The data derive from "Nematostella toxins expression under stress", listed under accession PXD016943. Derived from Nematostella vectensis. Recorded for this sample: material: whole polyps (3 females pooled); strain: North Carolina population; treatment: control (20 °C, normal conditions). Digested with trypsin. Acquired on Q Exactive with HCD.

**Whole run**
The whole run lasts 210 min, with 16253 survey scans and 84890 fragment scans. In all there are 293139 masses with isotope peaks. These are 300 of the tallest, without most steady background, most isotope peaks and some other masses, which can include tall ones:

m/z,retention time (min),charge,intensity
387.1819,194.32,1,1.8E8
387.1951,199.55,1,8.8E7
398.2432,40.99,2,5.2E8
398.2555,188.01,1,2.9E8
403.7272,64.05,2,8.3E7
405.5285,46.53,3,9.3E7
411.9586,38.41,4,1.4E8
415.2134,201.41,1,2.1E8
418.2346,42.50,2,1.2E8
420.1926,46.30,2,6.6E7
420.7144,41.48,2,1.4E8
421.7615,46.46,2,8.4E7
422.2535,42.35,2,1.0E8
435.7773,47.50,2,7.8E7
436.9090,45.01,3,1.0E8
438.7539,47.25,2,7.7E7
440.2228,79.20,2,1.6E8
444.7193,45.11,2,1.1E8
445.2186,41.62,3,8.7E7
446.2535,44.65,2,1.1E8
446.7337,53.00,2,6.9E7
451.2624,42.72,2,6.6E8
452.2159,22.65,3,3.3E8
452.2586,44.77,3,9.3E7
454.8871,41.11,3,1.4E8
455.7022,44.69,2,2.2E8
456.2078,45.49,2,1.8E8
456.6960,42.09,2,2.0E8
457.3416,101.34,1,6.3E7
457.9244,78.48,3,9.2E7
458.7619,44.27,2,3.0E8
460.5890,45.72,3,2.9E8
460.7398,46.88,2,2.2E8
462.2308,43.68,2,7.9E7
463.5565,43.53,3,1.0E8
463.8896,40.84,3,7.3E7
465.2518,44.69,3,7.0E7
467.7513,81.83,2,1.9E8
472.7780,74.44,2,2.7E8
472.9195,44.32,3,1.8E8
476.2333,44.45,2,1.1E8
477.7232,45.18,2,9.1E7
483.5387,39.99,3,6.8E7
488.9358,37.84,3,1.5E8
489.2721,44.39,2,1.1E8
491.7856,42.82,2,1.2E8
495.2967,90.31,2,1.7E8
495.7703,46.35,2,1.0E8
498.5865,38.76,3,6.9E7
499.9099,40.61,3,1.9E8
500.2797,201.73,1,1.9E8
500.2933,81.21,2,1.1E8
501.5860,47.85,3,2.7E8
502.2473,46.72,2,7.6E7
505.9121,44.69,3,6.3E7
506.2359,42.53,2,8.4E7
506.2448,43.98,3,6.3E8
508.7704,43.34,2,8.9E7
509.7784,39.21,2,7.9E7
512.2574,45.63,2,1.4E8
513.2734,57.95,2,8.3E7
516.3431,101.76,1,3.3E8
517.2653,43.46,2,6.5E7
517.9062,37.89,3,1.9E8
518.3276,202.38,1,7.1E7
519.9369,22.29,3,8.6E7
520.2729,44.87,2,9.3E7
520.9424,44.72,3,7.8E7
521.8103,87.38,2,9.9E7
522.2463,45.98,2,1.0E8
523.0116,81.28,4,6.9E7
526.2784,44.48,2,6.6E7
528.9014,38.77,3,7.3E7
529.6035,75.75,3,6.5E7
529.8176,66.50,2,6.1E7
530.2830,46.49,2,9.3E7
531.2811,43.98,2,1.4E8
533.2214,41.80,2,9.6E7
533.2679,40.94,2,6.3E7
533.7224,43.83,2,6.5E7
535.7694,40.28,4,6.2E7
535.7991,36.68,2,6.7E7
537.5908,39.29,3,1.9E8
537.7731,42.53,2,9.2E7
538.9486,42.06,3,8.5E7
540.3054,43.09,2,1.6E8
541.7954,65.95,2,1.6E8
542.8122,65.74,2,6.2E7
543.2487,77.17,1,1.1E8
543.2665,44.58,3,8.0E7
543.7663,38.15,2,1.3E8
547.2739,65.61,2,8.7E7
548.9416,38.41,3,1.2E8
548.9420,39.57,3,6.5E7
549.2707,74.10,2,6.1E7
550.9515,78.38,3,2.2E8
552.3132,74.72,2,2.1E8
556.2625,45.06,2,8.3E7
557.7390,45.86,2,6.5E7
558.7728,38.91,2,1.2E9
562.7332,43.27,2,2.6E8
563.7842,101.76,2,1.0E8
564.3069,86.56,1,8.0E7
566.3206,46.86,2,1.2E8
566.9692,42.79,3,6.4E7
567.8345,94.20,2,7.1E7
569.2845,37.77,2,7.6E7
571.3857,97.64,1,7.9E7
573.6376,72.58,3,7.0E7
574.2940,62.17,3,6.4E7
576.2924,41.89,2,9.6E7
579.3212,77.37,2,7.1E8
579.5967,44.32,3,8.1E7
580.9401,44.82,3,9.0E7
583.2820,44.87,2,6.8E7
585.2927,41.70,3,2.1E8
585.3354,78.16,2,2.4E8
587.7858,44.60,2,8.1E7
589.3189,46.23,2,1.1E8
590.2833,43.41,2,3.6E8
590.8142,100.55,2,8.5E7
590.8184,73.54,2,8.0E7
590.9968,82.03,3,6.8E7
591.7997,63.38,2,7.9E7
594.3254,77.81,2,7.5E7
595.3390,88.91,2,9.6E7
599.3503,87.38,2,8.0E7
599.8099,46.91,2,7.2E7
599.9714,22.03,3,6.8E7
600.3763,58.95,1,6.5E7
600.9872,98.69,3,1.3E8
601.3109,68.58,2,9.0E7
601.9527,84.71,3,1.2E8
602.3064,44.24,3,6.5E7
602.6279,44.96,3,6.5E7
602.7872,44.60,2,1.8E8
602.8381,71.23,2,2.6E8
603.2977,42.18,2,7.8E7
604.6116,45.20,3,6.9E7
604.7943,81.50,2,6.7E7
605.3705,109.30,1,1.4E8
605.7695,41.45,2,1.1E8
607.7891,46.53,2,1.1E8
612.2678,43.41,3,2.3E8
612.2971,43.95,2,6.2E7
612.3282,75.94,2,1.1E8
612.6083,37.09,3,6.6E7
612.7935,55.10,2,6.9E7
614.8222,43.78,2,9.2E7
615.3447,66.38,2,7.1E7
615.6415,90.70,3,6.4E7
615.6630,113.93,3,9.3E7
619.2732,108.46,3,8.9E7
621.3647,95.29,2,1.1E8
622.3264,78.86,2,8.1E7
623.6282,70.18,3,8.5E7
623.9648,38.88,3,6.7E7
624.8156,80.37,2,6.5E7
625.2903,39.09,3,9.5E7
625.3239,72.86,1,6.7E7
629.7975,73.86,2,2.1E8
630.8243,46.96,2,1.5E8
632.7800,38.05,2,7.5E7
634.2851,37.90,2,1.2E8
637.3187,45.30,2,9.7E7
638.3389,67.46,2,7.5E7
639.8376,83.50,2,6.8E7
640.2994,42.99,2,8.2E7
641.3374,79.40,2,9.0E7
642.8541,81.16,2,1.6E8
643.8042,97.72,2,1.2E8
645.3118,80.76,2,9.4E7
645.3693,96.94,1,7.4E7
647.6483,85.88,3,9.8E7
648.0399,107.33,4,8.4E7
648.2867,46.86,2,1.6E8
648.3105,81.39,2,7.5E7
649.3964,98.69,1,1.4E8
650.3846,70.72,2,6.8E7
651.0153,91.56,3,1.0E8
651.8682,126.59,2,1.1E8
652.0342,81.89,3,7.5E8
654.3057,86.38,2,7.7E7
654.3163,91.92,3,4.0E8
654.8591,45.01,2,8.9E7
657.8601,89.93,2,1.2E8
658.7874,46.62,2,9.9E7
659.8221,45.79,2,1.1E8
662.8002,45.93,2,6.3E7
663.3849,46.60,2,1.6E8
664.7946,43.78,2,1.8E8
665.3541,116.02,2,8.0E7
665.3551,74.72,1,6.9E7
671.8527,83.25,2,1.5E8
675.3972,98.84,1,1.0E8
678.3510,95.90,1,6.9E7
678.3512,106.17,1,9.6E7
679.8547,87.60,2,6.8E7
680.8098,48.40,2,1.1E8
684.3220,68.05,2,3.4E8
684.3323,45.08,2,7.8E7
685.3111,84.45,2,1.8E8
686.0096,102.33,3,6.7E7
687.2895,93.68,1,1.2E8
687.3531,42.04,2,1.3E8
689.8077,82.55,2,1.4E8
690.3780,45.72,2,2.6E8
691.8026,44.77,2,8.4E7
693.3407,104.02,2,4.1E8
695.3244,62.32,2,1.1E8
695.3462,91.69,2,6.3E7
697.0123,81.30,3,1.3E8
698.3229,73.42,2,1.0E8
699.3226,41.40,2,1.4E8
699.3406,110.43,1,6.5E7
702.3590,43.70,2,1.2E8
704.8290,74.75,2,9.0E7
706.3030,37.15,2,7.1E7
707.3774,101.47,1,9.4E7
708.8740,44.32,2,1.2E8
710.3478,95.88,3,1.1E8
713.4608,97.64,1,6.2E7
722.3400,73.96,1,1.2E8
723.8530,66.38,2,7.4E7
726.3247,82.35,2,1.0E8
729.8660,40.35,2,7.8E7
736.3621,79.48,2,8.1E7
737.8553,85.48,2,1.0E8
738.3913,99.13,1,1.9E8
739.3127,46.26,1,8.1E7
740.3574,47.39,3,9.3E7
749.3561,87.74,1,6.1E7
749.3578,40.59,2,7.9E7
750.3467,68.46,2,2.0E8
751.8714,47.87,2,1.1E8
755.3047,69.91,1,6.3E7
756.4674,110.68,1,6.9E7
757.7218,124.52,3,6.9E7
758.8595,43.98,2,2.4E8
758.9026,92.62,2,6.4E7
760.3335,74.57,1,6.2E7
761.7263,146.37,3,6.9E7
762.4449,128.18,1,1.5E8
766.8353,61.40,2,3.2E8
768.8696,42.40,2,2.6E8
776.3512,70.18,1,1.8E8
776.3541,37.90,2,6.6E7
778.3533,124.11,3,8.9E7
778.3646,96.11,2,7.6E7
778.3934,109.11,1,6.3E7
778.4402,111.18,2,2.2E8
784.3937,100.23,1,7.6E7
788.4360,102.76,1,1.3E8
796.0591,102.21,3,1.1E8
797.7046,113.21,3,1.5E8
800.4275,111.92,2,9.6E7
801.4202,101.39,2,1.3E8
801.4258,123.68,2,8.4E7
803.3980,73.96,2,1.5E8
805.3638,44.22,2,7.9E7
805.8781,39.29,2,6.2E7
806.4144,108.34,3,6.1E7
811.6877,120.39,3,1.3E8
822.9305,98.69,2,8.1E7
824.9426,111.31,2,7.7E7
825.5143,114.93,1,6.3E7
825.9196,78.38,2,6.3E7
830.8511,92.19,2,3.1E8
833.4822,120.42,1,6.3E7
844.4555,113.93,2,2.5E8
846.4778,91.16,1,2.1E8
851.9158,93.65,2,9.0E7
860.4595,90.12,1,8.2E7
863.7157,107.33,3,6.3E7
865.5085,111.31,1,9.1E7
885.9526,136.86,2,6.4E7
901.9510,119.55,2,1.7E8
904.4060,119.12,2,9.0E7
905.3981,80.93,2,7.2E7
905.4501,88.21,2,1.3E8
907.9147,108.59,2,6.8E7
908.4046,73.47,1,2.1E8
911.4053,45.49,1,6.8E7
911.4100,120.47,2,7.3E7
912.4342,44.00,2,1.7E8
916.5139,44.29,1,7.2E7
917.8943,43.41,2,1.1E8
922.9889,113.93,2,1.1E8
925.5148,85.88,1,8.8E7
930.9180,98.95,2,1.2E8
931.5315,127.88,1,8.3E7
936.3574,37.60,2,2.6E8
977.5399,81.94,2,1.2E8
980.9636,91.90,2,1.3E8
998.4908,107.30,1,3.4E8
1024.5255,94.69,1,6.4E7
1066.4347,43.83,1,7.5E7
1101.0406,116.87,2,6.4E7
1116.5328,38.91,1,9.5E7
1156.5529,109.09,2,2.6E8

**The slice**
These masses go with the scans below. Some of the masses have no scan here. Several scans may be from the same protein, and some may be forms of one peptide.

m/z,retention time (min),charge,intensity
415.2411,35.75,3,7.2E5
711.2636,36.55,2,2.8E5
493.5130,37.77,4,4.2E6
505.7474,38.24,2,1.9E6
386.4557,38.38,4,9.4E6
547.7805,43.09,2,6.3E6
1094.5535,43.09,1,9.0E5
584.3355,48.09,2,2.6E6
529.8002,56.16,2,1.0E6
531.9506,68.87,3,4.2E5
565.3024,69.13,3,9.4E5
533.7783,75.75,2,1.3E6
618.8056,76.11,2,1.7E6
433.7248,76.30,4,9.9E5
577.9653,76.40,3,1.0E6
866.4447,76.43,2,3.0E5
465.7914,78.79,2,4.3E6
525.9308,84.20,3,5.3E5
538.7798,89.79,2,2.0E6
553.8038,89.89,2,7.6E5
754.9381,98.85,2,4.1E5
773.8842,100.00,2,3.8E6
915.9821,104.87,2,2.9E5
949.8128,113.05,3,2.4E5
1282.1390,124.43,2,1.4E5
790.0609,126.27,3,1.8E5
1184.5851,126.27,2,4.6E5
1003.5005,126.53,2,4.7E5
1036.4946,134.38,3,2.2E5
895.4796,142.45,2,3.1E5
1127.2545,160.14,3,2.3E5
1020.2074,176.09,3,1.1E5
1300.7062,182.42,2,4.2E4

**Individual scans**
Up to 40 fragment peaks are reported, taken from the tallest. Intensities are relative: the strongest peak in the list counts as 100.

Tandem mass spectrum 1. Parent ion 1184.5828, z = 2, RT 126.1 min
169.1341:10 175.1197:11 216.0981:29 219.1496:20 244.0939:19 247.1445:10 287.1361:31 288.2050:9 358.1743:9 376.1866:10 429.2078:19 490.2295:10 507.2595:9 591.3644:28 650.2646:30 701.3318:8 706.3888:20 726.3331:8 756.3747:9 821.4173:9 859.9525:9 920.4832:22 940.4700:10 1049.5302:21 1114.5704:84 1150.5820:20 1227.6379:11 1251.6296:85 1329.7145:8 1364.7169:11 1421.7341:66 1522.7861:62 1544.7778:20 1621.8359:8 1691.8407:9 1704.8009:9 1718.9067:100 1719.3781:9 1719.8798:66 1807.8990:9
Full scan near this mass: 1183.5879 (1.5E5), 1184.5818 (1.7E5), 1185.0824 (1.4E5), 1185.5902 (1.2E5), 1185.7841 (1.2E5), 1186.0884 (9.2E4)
Ions assigned:
  175.1197 y1 +R
  288.2050 y2 +L
  591.3644 y5 +FGV
  706.3888 y6 +D
  821.4173 y7 +D
  920.4832 y8 +V
  1049.5302 y9 +E
  1150.5820 y10 +T
  1251.6296 y11 +T
  1364.7169 y12 +I
  1421.7341 y13 +G
  1522.7861 y14 +T
  1621.8359 y15 +V
  1718.9067 y16 +P
  859.9525 y16²⁺
  247.1445 b2 +VF
  376.1866 b3 +E
  490.2295 b4 +N
  650.2646 b5 +C[Carbamidomethyl]
  358.1743 b3-H2O
  219.1496 a2
  216.0981 EN-CO internal
  244.0939 EN internal
Top hit: VFENC[Carbamidomethyl]PVTGITTEVDDFGVLR (prob. 0.99)

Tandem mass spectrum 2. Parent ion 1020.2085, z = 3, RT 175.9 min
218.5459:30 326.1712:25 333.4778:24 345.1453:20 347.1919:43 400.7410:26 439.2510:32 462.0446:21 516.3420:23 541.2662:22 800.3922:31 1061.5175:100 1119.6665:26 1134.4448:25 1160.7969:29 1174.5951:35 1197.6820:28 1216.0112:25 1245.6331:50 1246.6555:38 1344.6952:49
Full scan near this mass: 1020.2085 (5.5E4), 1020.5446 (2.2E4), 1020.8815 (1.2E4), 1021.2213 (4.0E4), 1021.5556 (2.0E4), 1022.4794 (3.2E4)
Ions assigned:
  347.1919 y3 +AEK
  1061.5175 y9
  1174.5951 y10 +I
  1245.6331 y11 +A
  1344.6952 y12 +V
  800.3922 b7
  326.1712 b3-H2O
  439.2510 b4-H2O
Top hit: ETLLDVEFPLVESQLVAIDTQLEQAEK via the M+1 peak (prob. 0.60) / anything else (prob. 0.40)

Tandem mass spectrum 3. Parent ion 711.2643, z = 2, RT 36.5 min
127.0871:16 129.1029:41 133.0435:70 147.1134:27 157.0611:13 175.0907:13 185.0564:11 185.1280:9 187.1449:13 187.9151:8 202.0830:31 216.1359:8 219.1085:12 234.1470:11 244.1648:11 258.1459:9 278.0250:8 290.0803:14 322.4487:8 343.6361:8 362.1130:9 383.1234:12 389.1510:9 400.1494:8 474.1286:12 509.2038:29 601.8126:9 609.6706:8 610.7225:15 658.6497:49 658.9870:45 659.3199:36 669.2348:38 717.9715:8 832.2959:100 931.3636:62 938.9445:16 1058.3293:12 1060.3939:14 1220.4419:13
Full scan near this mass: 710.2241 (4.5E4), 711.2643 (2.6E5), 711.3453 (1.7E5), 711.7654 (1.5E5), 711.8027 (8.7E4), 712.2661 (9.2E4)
Ions assigned:
  147.1134 y1 +K
  234.1470 y2 +S
  509.2038 y4 +C[Carbamidomethyl]D
  669.2348 y5 +C[Carbamidomethyl]
  832.2959 y6 +Y
  931.3636 y7 +V
  1060.3939 y8 +E
  1220.4419 y9 +C[Carbamidomethyl]
  610.7225 y9²⁺
  202.0830 b2 +SN
  362.1130 b3 +C[Carbamidomethyl]
  129.1029 y1-H2O
  216.1359 y2-H2O
  185.0564 b2-NH3
  474.1286 b4-NH3
  290.0803 C[Carbamidomethyl]E internal
  389.1510 C[Carbamidomethyl]EV internal
  133.0435 immonium C(cam)
Top hit: SNC[Carbamidomethyl]EVYC[Carbamidomethyl]C[Carbamidomethyl]DSK (prob. 0.99)

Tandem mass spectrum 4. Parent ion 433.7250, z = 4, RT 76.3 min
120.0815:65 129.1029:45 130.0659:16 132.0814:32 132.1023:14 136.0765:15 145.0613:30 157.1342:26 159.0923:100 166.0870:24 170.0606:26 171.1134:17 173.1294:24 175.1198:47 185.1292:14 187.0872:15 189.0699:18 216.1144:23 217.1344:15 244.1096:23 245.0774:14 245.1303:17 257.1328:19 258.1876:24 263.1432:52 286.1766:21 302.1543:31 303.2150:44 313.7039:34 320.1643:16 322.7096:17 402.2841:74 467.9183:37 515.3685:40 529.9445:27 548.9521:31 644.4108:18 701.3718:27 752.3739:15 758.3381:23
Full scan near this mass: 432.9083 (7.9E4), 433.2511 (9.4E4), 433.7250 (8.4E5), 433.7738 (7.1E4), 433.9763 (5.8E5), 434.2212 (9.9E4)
Ions assigned:
  175.1198 y1 +R
  303.2150 y2 +K
  402.2841 y3 +V
  515.3685 y4 +L
  258.1876 y4²⁺
  644.4108 y5 +E
  322.7096 y5²⁺
  701.3718 y11²⁺
  467.9183 y11³⁺
  529.9445 y12³⁺ +W
  548.9521 y13³⁺ +G
  145.0613 b2 +SG
  313.7039 y5-H2O²⁺
  216.1144 GW-CO internal
  244.1096 GW internal
  245.0774 DE internal
  159.0923 immonium W
Top hit: SGWLRDEEDELVKR (prob. 0.99)

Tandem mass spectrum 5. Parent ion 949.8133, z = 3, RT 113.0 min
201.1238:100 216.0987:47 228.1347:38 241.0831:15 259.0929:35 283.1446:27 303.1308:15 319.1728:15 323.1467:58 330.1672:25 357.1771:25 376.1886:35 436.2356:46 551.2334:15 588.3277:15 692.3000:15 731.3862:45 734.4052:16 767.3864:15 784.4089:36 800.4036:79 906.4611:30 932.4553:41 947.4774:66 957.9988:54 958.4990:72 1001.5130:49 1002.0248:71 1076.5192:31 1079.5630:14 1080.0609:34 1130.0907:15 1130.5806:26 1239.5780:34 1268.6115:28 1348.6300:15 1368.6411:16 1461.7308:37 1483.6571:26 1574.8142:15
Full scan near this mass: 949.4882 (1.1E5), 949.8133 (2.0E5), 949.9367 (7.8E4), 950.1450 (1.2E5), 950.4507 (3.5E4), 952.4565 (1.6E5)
Ions assigned:
  731.3862 y6
  1461.7308 y13
  1574.8142 y14 +I
  957.9988 y17²⁺ +PGW
  1001.5130 y18²⁺ +S
  1079.5630 y20²⁺ +GV
  1130.0907 y21²⁺ +T
  201.1238 b2 +SL
  330.1672 b3 +E
  228.1347 GGL internal
  357.1771 IEN internal
  958.4990 y17²⁺ 13C
  1080.0609 y20²⁺ 13C
Top hit: SLEEETGVSPGWIENGGLFIANNKER via the M+1 peak (prob. 0.90)

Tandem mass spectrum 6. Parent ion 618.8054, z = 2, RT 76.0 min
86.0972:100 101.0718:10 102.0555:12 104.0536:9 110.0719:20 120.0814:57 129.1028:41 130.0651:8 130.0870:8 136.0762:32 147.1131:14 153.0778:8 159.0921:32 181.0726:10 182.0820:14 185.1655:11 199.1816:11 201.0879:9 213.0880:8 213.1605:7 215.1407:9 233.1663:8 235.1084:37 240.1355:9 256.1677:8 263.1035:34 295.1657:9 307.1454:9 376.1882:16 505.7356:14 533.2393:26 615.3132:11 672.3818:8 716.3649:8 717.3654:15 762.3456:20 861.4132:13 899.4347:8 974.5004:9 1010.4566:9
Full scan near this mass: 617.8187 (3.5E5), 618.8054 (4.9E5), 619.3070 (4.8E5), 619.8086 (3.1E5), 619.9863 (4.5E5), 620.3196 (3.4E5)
Ions assigned:
  147.1131 y1 +K
  307.1454 y2 +C[Carbamidomethyl]
  533.2393 y4 +PE
  762.3456 y6 +TQ
  861.4132 y7 +V
  974.5004 y8 +L
  263.1035 b2 +DF
  376.1882 b3 +L
  129.1028 y1-H2O
  130.0870 y1-NH3
  235.1084 a2
  185.1655 LV-CO internal
  213.1605 LV internal
  86.0972 immonium L/I
  101.0718 immonium Q
  102.0555 immonium E
  120.0814 immonium F
Top hit: DFLVTQPEC[Carbamidomethyl]K (prob. 0.99)

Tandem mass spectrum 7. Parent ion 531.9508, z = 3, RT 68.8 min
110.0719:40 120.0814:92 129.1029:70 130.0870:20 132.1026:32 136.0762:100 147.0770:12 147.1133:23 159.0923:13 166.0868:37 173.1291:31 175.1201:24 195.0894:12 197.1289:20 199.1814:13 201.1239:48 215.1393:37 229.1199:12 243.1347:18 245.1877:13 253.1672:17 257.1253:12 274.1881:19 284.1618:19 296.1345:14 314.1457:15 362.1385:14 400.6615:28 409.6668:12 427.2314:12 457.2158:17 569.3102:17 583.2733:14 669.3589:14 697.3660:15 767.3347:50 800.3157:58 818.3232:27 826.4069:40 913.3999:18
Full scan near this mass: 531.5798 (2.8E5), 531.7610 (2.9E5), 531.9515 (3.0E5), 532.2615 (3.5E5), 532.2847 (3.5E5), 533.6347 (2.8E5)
Ions assigned:
  257.1253 y2 +HT
  314.1457 y3 +G
  427.2314 y4 +I
  669.3589 y6 +EI
  569.3102 b5
  697.3660 b6 +Q
  826.4069 b7 +E
  296.1345 y3-H2O
  253.1672 b2-NH3
  175.1201 b3-H2O²⁺
  110.0719 immonium H
Top hit: LRPSDQEVEIIGHT (prob. 0.99)

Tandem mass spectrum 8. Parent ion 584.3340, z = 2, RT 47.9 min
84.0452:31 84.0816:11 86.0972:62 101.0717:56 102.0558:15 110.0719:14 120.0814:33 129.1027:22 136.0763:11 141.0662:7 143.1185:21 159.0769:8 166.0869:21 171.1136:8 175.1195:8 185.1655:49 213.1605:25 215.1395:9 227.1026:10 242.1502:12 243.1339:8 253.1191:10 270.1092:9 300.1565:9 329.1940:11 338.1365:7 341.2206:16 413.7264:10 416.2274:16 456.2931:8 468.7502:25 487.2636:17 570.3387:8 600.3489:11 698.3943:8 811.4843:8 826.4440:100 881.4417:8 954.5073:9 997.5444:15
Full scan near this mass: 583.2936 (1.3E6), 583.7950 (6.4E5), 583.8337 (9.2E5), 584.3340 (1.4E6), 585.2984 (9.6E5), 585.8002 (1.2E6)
Ions assigned:
  175.1195 y1 +R
  456.2931 y4 +PAI
  570.3387 y5 +N
  698.3943 y6 +Q
  811.4843 y7 +L
  997.5444 y9 +GE
  171.1136 b2 +AV
  143.1185 a2
  84.0452 immonium E-H2O
  86.0972 immonium L/I
  101.0717 immonium Q
  102.0558 immonium E
Top hit: AVGELQNPAIR (prob. 0.95)
Apparently also in the isolation window: VIQPELASPGR, 2+, precursor 583.83. Ions: b2 213.1605, y3 329.1940, b3 341.2206, y4 416.2274, y5 487.2636, y6 600.3489, y8 826.4440, y9 954.5073

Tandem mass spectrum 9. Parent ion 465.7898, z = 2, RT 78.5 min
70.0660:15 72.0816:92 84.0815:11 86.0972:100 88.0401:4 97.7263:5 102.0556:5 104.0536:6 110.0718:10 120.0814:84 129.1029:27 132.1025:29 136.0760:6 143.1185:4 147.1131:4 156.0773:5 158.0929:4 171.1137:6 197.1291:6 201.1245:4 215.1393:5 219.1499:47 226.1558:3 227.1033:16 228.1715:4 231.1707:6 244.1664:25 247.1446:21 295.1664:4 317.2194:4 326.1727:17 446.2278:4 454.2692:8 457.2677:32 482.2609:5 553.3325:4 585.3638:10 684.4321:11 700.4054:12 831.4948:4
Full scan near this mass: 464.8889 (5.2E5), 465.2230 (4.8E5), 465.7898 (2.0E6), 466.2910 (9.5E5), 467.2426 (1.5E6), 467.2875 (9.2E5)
Ions assigned:
  132.1025 y1 +L
  231.1707 y2 +V
  457.2677 y4 +PE
  585.3638 y5 +K
  684.4321 y6 +V
  831.4948 y7 +F
  247.1446 b2 +VF
  700.4054 b6
  219.1499 a2
  226.1558 KP internal
  227.1033 PE internal
  228.1715 VK internal
  326.1727 PEV internal
  454.2692 VKPE internal
  70.0660 immonium P
  72.0816 immonium V
  84.0815 immonium K-NH3
  86.0972 immonium L/I
  102.0556 immonium E
  120.0814 immonium F
Top hit: VFVKPEVL (prob. 0.99)

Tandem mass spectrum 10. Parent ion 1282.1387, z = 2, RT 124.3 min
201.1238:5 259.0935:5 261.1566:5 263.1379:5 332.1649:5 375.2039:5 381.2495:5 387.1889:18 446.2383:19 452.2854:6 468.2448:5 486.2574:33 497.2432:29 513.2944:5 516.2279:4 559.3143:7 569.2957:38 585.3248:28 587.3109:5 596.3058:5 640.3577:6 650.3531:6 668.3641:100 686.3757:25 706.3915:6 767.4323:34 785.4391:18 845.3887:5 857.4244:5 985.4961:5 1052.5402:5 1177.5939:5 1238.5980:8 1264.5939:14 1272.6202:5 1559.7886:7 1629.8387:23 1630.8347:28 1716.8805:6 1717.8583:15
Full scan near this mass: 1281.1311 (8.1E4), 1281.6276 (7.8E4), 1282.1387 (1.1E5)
Ions assigned:
  261.1566 y2 +NK
  375.2039 y3 +N
  446.2383 y4 +A
  559.3143 y5 +I
  706.3915 y6 +F
  1177.5939 y11
  1630.8347 y15
  1717.8583 y16 +S
  1052.5402 y20²⁺
  201.1238 b2 +SL
  845.3887 b8
  1272.6202 parent-H2O²⁺
Top hit: SLEEETGVSPGWIEN[Deamidated]GGLFIANNK via the M+1 peak (prob. 0.85) / anything else (prob. 0.15)

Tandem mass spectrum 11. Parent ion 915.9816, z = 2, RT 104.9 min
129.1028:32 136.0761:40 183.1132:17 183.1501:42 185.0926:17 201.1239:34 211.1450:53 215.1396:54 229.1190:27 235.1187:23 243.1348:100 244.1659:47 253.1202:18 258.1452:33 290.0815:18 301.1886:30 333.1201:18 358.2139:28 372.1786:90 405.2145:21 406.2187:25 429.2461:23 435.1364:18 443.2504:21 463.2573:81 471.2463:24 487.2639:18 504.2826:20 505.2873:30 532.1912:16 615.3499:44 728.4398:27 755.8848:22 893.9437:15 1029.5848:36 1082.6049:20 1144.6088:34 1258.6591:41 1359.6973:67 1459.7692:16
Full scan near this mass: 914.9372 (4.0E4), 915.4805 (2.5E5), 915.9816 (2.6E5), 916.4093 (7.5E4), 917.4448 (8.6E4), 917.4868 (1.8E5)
Ions assigned:
  244.1659 y2 +PK
  301.1886 y3 +G
  429.2461 y4 +Q
  615.3499 y6 +SV
  728.4398 y7 +L
  1029.5848 y10 +LGM
  1144.6088 y11 +D
  1258.6591 y12 +N
  1359.6973 y13 +T
  243.1348 b2 +LE
  372.1786 b3 +E
  471.2463 b4 +V
  129.1028 y1-H2O
  215.1396 a2
  443.2504 a4
  183.1132 VT-H2O internal
  201.1239 VT internal
  229.1190 EV internal
Top hit: LEEVTNDLGMLSVQGPK via the M+1 peak (prob. 0.99)

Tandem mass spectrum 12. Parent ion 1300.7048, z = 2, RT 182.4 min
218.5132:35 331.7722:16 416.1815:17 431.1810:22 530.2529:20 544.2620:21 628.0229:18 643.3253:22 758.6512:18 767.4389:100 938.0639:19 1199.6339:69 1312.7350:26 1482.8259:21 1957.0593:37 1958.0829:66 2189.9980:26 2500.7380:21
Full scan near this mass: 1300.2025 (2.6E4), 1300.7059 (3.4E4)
Ions assigned:
  767.4389 y7
  1199.6339 y11
  1312.7350 y12 +I
  1482.8259 y14 +GL
  1957.0593 y18
  544.2620 b5
  643.3253 b6 +V
Top hit: IVTDDVPVFMGLIGDLFPALDVPR via the M+1 peak (prob. 0.90)

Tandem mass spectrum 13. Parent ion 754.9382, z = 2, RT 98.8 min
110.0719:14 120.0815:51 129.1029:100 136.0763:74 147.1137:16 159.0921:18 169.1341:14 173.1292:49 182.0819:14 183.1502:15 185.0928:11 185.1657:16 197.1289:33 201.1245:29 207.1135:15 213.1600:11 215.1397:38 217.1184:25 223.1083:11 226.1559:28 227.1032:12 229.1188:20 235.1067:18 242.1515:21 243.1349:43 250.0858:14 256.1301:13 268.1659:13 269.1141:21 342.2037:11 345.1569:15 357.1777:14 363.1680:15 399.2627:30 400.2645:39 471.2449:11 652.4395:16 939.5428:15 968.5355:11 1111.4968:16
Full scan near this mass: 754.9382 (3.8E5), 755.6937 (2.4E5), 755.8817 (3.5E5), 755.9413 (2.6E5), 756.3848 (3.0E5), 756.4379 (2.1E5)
Ions assigned:
  147.1137 y1 +K
  968.5355 y9
  242.1515 b3 +GAL
  129.1029 y1-H2O
  226.1559 y2-H2O
Top hit: GALLSVVGEQPTLPK (prob. 0.25) / anything else (prob. 0.75)

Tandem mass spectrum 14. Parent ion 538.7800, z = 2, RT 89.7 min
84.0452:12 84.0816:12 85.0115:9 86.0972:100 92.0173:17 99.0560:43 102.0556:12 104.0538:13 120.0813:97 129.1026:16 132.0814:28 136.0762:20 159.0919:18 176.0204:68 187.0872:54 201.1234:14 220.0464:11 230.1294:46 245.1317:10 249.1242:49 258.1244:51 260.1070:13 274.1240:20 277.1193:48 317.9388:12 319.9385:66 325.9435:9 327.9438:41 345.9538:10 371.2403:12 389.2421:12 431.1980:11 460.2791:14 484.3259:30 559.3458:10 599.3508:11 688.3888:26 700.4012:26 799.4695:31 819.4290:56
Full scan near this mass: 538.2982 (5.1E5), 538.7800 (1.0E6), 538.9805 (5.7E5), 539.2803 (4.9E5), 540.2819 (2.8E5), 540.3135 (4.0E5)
Ions assigned:
  389.2421 y3 +LEK
  460.2791 y4 +A
  559.3458 y5 +V
  688.3888 y6 +E
  819.4290 y7 +M
  258.1244 b2 +AW
  129.1026 y1-H2O
  230.1294 a2
  431.1980 MEVA internal
  84.0452 immonium E-H2O
  84.0816 immonium K-NH3
  86.0972 immonium L/I
  102.0556 immonium E
  104.0538 immonium M
  159.0919 immonium W
Top hit: AWMEVALEK (prob. 0.99)

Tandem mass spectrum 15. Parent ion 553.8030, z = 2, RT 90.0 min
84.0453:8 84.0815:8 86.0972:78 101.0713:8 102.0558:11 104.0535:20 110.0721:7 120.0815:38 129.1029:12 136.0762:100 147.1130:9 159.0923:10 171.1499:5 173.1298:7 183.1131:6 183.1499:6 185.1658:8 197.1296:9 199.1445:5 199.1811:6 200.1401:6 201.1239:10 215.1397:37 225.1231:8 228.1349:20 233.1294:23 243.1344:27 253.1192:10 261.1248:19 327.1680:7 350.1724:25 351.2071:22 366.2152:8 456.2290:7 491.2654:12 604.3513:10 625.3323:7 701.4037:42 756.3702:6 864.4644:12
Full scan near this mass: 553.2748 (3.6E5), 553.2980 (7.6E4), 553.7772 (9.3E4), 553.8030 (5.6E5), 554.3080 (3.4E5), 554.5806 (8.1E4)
Ions assigned:
  147.1130 y1 +K
  491.2654 y4 +MNV
  604.3513 y5 +L
  701.4037 y6 +P
  351.2071 y6²⁺
  864.4644 y7 +Y
  243.1344 b2 +EL
  129.1029 y1-H2O
  225.1231 b2-H2O
  102.0558 a1
  215.1397 a2
  233.1294 YP-CO internal
  261.1248 YP internal
  456.2290 PLMN internal
  84.0453 immonium E-H2O
  84.0815 immonium K-NH3
  86.0972 immonium L/I
  104.0535 immonium M
  136.0762 immonium Y
Top hit: ELYPLMNVK (prob. 0.99)

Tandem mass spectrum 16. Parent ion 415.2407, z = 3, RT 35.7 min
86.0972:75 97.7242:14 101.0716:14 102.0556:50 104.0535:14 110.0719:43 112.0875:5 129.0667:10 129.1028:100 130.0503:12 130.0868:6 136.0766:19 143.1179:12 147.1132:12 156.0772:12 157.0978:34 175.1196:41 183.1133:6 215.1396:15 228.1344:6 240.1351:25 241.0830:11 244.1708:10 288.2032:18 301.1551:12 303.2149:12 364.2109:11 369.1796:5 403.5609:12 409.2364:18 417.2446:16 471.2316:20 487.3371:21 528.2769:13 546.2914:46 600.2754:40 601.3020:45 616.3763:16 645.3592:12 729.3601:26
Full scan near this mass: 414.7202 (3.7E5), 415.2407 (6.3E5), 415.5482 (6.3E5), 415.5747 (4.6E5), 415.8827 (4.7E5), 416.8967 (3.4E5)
Ions assigned:
  175.1196 y1 +R
  303.2149 y2 +K
  487.3371 y4 +AL
  244.1708 y4²⁺
  616.3763 y5 +E
  364.2109 y6-NH3²⁺
  240.1351 b2-H2O
  369.1796 b3-H2O
  102.0556 a1
  409.2364 parent-H2O³⁺
  86.0972 immonium L/I
  101.0716 immonium Q
  112.0875 immonium R-NH3
Top hit: EKELQEALKR (prob. 0.90)

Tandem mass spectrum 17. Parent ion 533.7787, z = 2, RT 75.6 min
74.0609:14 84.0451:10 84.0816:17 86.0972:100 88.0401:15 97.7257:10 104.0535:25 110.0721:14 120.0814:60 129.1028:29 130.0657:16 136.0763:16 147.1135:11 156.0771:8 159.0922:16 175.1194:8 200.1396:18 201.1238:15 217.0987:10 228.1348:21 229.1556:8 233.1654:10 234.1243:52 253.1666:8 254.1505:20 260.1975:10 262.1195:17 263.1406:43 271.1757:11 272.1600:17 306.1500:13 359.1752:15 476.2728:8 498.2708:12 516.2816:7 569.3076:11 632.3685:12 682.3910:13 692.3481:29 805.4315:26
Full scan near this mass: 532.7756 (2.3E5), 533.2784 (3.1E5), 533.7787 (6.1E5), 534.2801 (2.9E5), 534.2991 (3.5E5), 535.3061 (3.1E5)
Ions assigned:
  147.1135 y1 +K
  260.1975 y2 +I
  476.2728 y4 +SE
  692.3481 y6 +TD
  805.4315 y7 +I
  262.1195 b2 +NF
  129.1028 y1-H2O
  234.1243 a2
  74.0609 immonium T
  84.0451 immonium E-H2O
  84.0816 immonium K-NH3
  86.0972 immonium L/I
  88.0401 immonium D
  120.0814 immonium F
Top hit: NFITDSEIK (prob. 0.99)

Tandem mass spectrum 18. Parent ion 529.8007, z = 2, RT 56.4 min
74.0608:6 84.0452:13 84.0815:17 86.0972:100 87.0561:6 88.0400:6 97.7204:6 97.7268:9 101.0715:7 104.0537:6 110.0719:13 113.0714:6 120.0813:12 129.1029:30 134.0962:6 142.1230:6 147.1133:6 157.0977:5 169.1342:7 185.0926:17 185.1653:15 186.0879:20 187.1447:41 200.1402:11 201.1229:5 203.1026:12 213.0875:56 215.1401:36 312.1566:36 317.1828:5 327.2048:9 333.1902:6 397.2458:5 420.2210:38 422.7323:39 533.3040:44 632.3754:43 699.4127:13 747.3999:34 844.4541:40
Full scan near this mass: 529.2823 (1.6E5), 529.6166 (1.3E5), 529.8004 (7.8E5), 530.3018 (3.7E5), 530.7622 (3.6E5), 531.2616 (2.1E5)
Ions assigned:
  333.1902 y3 +TGR
  420.2210 y4 +S
  533.3040 y5 +I
  632.3754 y6 +V
  747.3999 y7 +D
  844.4541 y8 +P
  422.7323 y8²⁺
  215.1401 b2 +LT
  187.1447 a2
  185.0926 PD-CO internal
  201.1229 IS internal
  213.0875 PD internal
  312.1566 PDV internal
  74.0608 immonium T
  86.0972 immonium L/I
  88.0400 immonium D
Top hit: LTPDVISTGR (prob. 0.99)

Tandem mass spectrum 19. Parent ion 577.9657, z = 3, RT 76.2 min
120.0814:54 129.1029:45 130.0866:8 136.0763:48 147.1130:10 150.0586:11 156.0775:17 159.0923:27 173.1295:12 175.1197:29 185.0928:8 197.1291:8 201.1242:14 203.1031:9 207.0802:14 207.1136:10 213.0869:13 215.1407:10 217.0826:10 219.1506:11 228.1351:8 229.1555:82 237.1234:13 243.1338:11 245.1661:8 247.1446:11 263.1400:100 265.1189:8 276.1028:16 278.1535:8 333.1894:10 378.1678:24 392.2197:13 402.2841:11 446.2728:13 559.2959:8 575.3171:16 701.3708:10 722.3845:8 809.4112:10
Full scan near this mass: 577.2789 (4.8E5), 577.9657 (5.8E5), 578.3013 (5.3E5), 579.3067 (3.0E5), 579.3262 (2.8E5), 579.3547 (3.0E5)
Ions assigned:
  175.1197 y1 +R
  333.1894 y3 +AS
  446.2728 y4 +L
  575.3171 y5 +E
  722.3845 y6 +F
  809.4112 y7 +S
  120.0814 immonium F
Top hit: GIHPTTVSESFELASR via the M+1 peak (prob. 0.85) / anything else (prob. 0.15)

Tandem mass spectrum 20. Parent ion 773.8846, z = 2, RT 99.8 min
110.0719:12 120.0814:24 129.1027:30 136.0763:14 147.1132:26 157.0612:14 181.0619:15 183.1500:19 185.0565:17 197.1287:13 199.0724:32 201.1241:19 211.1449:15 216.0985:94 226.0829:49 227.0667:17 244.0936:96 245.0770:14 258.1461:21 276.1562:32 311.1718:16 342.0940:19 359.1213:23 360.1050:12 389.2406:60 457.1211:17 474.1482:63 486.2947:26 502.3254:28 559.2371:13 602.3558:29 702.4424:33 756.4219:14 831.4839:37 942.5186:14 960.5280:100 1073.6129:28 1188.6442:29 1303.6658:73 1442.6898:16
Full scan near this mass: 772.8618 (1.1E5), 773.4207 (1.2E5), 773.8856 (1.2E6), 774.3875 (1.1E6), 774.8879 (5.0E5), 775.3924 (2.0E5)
Ions assigned:
  147.1132 y1 +K
  276.1562 y2 +E
  389.2406 y3 +L
  502.3254 y4 +I
  702.4424 y6 +SL
  831.4839 y7 +E
  960.5280 y8 +E
  1073.6129 y9 +I
  1188.6442 y10 +D
  1303.6658 y11 +D
  244.0936 b2 +NE
  359.1213 b3 +D
  474.1482 b4 +D
  129.1027 y1-H2O
  258.1461 y2-H2O
  942.5186 y8-H2O
  226.0829 b2-H2O
  227.0667 b2-NH3
  342.0940 b3-NH3
  457.1211 b4-NH3
  216.0985 a2
  201.1241 SL internal
  245.0770 ED internal
  360.1050 EDD internal
Top hit: NEDDIEESLILEK (prob. 0.99)

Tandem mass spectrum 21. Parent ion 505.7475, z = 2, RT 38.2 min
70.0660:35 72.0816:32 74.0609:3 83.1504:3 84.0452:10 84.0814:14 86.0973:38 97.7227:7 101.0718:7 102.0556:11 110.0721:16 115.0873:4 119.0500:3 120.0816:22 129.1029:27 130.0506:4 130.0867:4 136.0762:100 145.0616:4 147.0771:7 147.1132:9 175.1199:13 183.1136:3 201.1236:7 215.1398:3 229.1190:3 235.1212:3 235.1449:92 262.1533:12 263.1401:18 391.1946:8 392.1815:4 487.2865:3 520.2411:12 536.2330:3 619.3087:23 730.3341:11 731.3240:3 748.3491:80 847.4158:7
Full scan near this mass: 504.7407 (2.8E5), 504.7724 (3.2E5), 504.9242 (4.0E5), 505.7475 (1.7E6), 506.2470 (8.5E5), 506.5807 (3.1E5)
Ions assigned:
  175.1199 y1 +R
  262.1533 y2 +S
  391.1946 y3 +E
  520.2411 y4 +E
  619.3087 y5 +V
  748.3491 y6 +E
  847.4158 y7 +V
  263.1401 b2 +YV
  392.1815 b3 +E
  730.3341 y6-H2O
  731.3240 b6-H2O
  235.1449 a2
  201.1236 VE-CO internal
  229.1190 VE internal
  72.0816 immonium V
  84.0452 immonium E-H2O
  102.0556 immonium E
  136.0762 immonium Y
Top hit: YVEVEESR (prob. 0.99)

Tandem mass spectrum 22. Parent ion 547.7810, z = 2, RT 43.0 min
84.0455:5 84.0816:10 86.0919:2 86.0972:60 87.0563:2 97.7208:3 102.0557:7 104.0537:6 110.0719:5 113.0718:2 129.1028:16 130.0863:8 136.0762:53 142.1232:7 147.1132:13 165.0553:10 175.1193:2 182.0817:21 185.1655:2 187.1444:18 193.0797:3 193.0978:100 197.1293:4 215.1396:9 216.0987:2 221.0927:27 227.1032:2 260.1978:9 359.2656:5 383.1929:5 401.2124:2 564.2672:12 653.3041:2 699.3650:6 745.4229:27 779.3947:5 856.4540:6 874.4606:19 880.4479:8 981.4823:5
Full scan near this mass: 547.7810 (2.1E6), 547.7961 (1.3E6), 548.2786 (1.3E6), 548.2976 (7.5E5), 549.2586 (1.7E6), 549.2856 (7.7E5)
Ions assigned:
  147.1132 y1 +K
  260.1978 y2 +L
  359.2656 y3 +V
  745.4229 y7
  874.4606 y8 +E
  221.0927 b2 +GY
  129.1028 y1-H2O
  130.0863 y1-NH3
  856.4540 y8-H2O
  193.0978 a2
  216.0987 NT internal
  84.0455 immonium E-H2O
  84.0816 immonium K-NH3
  86.0972 immonium L/I
  87.0563 immonium N
  102.0557 immonium E
  136.0762 immonium Y
Top hit: GYEGNTNVLK (prob. 0.99)

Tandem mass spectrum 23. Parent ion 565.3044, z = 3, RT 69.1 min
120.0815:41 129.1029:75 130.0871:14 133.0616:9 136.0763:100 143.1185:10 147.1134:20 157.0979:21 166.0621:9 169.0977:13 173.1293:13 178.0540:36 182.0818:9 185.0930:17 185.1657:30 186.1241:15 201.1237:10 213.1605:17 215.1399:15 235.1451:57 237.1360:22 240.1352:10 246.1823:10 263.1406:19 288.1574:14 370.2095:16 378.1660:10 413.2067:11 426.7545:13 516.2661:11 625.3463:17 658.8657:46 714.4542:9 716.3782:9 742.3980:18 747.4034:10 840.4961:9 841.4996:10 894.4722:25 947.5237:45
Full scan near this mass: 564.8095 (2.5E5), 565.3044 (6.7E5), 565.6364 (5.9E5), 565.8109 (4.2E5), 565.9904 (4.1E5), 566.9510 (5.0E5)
Ions assigned:
  147.1134 y1 +K
  947.5237 y8
  658.8657 y12²⁺
  716.3782 y13²⁺ +D
  263.1406 b2 +VY
  378.1660 b3 +D
  129.1029 y1-H2O
  130.0871 y1-NH3
  235.1451 a2
  157.0979 PS-CO internal
  173.1293 VT-CO internal
  185.0930 PS internal
  186.1241 GK internal
  201.1237 VT internal
  370.2095 PSGK internal
  120.0815 immonium F
  136.0763 immonium Y
Top hit: VYDPSGKPVTNEFIK (prob. 0.80) / anything else (prob. 0.20)

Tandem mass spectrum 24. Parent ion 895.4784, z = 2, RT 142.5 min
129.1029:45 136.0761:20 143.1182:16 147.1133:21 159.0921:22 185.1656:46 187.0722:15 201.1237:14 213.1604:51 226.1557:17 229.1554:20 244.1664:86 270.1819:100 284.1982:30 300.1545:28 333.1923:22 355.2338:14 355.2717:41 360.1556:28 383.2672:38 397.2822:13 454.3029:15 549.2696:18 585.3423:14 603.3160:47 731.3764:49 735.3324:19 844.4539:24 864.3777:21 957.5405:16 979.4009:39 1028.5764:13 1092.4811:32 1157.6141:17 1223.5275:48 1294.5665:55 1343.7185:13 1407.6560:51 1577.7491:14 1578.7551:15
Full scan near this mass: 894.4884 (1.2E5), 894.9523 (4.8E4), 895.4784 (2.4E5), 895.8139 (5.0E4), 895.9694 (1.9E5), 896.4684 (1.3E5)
Ions assigned:
  147.1133 y1 +K
  244.1664 y2 +P
  603.3160 y5 +PFD
  731.3764 y7 +GA
  844.4539 y8 +L
  957.5405 y9 +I
  1028.5764 y10 +A
  1157.6141 y11 +E
  1343.7185 y13 +SV
  187.0722 b2 +GE
  300.1545 b3 +I
  129.1029 y1-H2O
  226.1557 y2-H2O
  284.1982 ILG internal
  355.2338 AILG internal
  360.1556 PFD internal
Top hit: GEIFSVEAILGAPFDPK (prob. 0.99)

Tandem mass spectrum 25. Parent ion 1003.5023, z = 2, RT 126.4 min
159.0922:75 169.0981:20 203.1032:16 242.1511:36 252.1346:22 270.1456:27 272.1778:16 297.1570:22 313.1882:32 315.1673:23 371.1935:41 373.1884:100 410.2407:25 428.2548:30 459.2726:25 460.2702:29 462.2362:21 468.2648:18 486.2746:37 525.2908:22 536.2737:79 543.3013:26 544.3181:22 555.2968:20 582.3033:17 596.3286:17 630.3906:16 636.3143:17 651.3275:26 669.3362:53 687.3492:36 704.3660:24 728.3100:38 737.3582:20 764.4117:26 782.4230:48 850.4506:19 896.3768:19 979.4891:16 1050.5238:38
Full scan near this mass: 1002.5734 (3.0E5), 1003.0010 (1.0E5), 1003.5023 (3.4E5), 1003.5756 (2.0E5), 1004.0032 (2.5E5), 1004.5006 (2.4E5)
Ions assigned:
  636.3143 y5
  737.3582 y6 +T
  850.4506 y7 +L
  979.4891 y8 +E
  1050.5238 y9 +A
  582.3033 y10²⁺ +L
  242.1511 b2 +IQ
  371.1935 b3 +E
Top hit: IQELDENLAELTANFER via the M+1 peak (prob. 0.90) / IQELDEN[Deamidated]LAELTANFER (prob. 0.10)
Either deamidation, or the instrument picked a heavier isotope.

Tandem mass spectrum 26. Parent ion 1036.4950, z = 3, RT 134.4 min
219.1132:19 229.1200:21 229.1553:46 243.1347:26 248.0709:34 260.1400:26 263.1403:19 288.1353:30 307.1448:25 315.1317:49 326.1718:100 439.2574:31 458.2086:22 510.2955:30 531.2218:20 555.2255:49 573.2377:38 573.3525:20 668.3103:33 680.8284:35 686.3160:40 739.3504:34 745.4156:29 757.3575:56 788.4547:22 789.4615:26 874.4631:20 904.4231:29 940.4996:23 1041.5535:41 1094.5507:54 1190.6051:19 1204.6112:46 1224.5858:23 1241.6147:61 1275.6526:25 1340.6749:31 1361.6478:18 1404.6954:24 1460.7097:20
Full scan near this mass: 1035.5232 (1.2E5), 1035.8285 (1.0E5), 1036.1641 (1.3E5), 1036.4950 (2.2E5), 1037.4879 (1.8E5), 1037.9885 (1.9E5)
Ions assigned:
  745.4156 y7
  874.4631 y8 +E
  1094.5507 y10 +GY
  1241.6147 y11 +F
  1340.6749 y12 +V
  288.1353 b2 +TW
  531.2218 b4 +QD
  1224.5858 y11-NH3
  260.1400 a2
Top hit: TWQDIFDGKSDTN[Deamidated]WAVFGYEGNTNVLK via the M+1 peak (prob. 0.80) / TWQDIFDGKSDTNWAVFGYEGNTNVLK via the M+2 peak (prob. 0.10)
Either deamidation, or the instrument picked a heavier isotope.

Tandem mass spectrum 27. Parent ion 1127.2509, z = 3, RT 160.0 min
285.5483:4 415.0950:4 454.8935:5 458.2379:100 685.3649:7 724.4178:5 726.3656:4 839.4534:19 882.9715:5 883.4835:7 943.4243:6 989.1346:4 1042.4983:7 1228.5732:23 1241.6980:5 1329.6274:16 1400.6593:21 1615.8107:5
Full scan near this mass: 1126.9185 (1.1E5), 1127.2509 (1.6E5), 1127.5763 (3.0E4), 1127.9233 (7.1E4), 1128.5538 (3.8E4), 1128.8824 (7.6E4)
Ions assigned:
  458.2379 y4
  685.3649 y6 +NL
  1042.4983 y9 +NNE
  1228.5732 y10 +W
  1329.6274 y11 +T
  1400.6593 y12 +A
  839.4534 b8
Top hit: IPITEGLDPLSLLTDN[Deamidated]ATIATWNNENLPADR via the M+1 peak (prob. 0.75) / IPITEGLDPLSLLTDNATIATWNNENLPADR via the M+2 peak (prob. 0.15)
Either deamidation, or the instrument picked a heavier isotope.

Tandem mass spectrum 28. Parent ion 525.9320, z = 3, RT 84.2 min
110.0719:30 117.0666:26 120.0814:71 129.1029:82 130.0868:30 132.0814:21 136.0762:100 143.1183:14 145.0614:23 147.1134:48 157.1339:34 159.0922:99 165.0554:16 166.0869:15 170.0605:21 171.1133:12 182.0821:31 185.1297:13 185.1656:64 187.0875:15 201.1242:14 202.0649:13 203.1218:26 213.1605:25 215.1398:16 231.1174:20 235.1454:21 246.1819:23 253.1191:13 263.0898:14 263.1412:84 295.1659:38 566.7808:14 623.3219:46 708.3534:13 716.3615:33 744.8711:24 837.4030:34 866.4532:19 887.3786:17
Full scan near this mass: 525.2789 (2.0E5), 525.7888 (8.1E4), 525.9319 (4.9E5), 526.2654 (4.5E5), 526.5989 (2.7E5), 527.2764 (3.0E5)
Against scan 4, this peptide measures about 156.10 Da lighter. Shared peaks include scan 4's b2. Moved by the same mass, divided by the ion's charge: that scan's y2 to 147.1134 (y1 here), y3 to 246.1819 (y2 here), y11²⁺ to 623.3219 (y10²⁺ here).
Ions assigned:
  147.1134 y1 +K
  246.1819 y2 +V
  566.7808 y9²⁺
  623.3219 y10²⁺ +L
  716.3615 y11²⁺ +W
  744.8711 y12²⁺ +G
  145.0614 b2 +SG
  129.1029 y1-H2O
  130.0868 y1-NH3
  117.0666 a2
  159.0922 immonium W
Top hit: SGWLRDEEDELVK (prob. 0.99)

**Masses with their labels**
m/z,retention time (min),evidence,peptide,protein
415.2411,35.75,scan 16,EKELQEALKR,procollagen-proline 4-dioxygenase (A7SJ24)
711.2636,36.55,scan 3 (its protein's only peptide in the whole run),SNC[Carbamidomethyl]EVYC[Carbamidomethyl]C[Carbamidomethyl]DSK,Uncharacterized protein (A7SMG6) (rests on one peptide)
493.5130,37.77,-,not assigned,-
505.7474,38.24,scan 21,YVEVEESR,procollagen-proline 4-dioxygenase (A7SJ24)
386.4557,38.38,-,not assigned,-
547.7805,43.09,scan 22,GYEGNTNVLK,ADF-H domain-containing protein (A7T8Z0)
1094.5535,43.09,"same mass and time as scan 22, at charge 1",GYEGNTNVLK,ADF-H domain-containing protein (A7T8Z0)
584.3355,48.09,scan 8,AVGELQNPAIR,AAA+ ATPase domain-containing protein (A7RKK0)
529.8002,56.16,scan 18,LTPDVISTGR,procollagen-proline 4-dioxygenase (A7SJ24)
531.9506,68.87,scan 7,LRPSDQEVEIIGHT,"Sarcosine dehydrogenase, mitochondrial (A7SVT6)"
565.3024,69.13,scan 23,VYDPSGKPVTNEFIK (uncertain),"Sarcosine dehydrogenase, mitochondrial (A7SVT6), if the peptide is right"
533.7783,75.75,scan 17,NFITDSEIK,procollagen-proline 4-dioxygenase (A7SJ24)
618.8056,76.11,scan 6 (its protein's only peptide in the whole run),DFLVTQPEC[Carbamidomethyl]K,LDLR chaperone MESD (A7SXU8) (rests on one peptide)
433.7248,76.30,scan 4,SGWLRDEEDELVKR,procollagen-proline 4-dioxygenase (A7SJ24)
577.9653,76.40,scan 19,GIHPTTVSESFELASR via the M+1 peak,-
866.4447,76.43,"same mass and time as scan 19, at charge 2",GIHPTTVSESFELASR via the M+1 peak,-
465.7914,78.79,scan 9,VFVKPEVL,procollagen-proline 4-dioxygenase (A7SJ24)
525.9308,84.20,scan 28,SGWLRDEEDELVK,procollagen-proline 4-dioxygenase (A7SJ24)
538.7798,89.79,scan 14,AWMEVALEK,procollagen-proline 4-dioxygenase (A7SJ24)
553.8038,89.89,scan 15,ELYPLMNVK,"Sarcosine dehydrogenase, mitochondrial (A7SVT6)"
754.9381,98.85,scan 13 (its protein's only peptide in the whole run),GALLSVVGEQPTLPK (only a guess),"HDAg domain-containing protein (A7T0K4), if the peptide is right (rests on one peptide)"
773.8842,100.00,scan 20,NEDDIEESLILEK,ADF-H domain-containing protein (A7T8Z0)
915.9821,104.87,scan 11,LEEVTNDLGMLSVQGPK via the M+1 peak,"Sarcosine dehydrogenase, mitochondrial (A7SVT6)"
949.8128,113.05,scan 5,SLEEETGVSPGWIENGGLFIANNKER via the M+1 peak,"Sarcosine dehydrogenase, mitochondrial (A7SVT6)"
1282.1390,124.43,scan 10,SLEEETGVSPGWIEN[Deamidated]GGLFIANNK via the M+1 peak,"Sarcosine dehydrogenase, mitochondrial (A7SVT6)"
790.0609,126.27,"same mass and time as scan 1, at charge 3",VFENC[Carbamidomethyl]PVTGITTEVDDFGVLR,"Sarcosine dehydrogenase, mitochondrial (A7SVT6)"
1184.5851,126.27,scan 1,VFENC[Carbamidomethyl]PVTGITTEVDDFGVLR,"Sarcosine dehydrogenase, mitochondrial (A7SVT6)"
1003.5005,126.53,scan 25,IQELDENLAELTANFER via the M+1 peak,AAA+ ATPase domain-containing protein (A7RKK0)
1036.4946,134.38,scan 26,TWQDIFDGKSDTN[Deamidated]WAVFGYEGNTNVLK via the M+1 peak (uncertain),ADF-H domain-containing protein (A7T8Z0)
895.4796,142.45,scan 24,GEIFSVEAILGAPFDPK,"Sarcosine dehydrogenase, mitochondrial (A7SVT6)"
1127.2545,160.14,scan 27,IPITEGLDPLSLLTDN[Deamidated]ATIATWNNENLPADR via the M+1 peak (uncertain),AAA+ ATPase domain-containing protein (A7RKK0)
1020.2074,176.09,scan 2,ETLLDVEFPLVESQLVAIDTQLEQAEK via the M+1 peak (uncertain),"AAA+ ATPase domain-containing protein (A7RKK0), if the peptide is right"
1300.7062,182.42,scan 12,IVTDDVPVFMGLIGDLFPALDVPR via the M+1 peak,AAA+ ATPase domain-containing protein (A7RKK0)

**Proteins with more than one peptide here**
- Scans 1, 5, 7, 10, 11, 15 and 24: 7 peptides of Sarcosine dehydrogenase, mitochondrial (NEMVEDRAFT_v1g174872, A7SVT6). These scans cover residues 111-124, 130-155, 183-191, 225-245, 668-684 and 889-905 of its 926 residues. Scan 23 may belong here too.
- Scans 4, 9, 14, 16, 17, 18, 21 and 28: 8 peptides of procollagen-proline 4-dioxygenase (NEMVEDRAFT_v1g120225, A7SJ24). These scans cover residues 5-22, 115-124, 157-165, 306-313, 317-325 and 380-393 of its 541 residues.
- Scans 8, 12, 25 and 27: 4 peptides of AAA+ ATPase domain-containing protein (NEMVEDRAFT_v1g159788, A7RKK0). These scans cover residues 1352-1362, 2063-2086, 3290-3306 and 3397-3427 of its 4471 residues. Scan 2 may belong here too.
- Scans 20, 22 and 26: 3 peptides of ADF-H domain-containing protein (NEMVEDRAFT_v1g223980, A7T8Z0). These scans cover residues 15-41 and 76-88 of its 113 residues.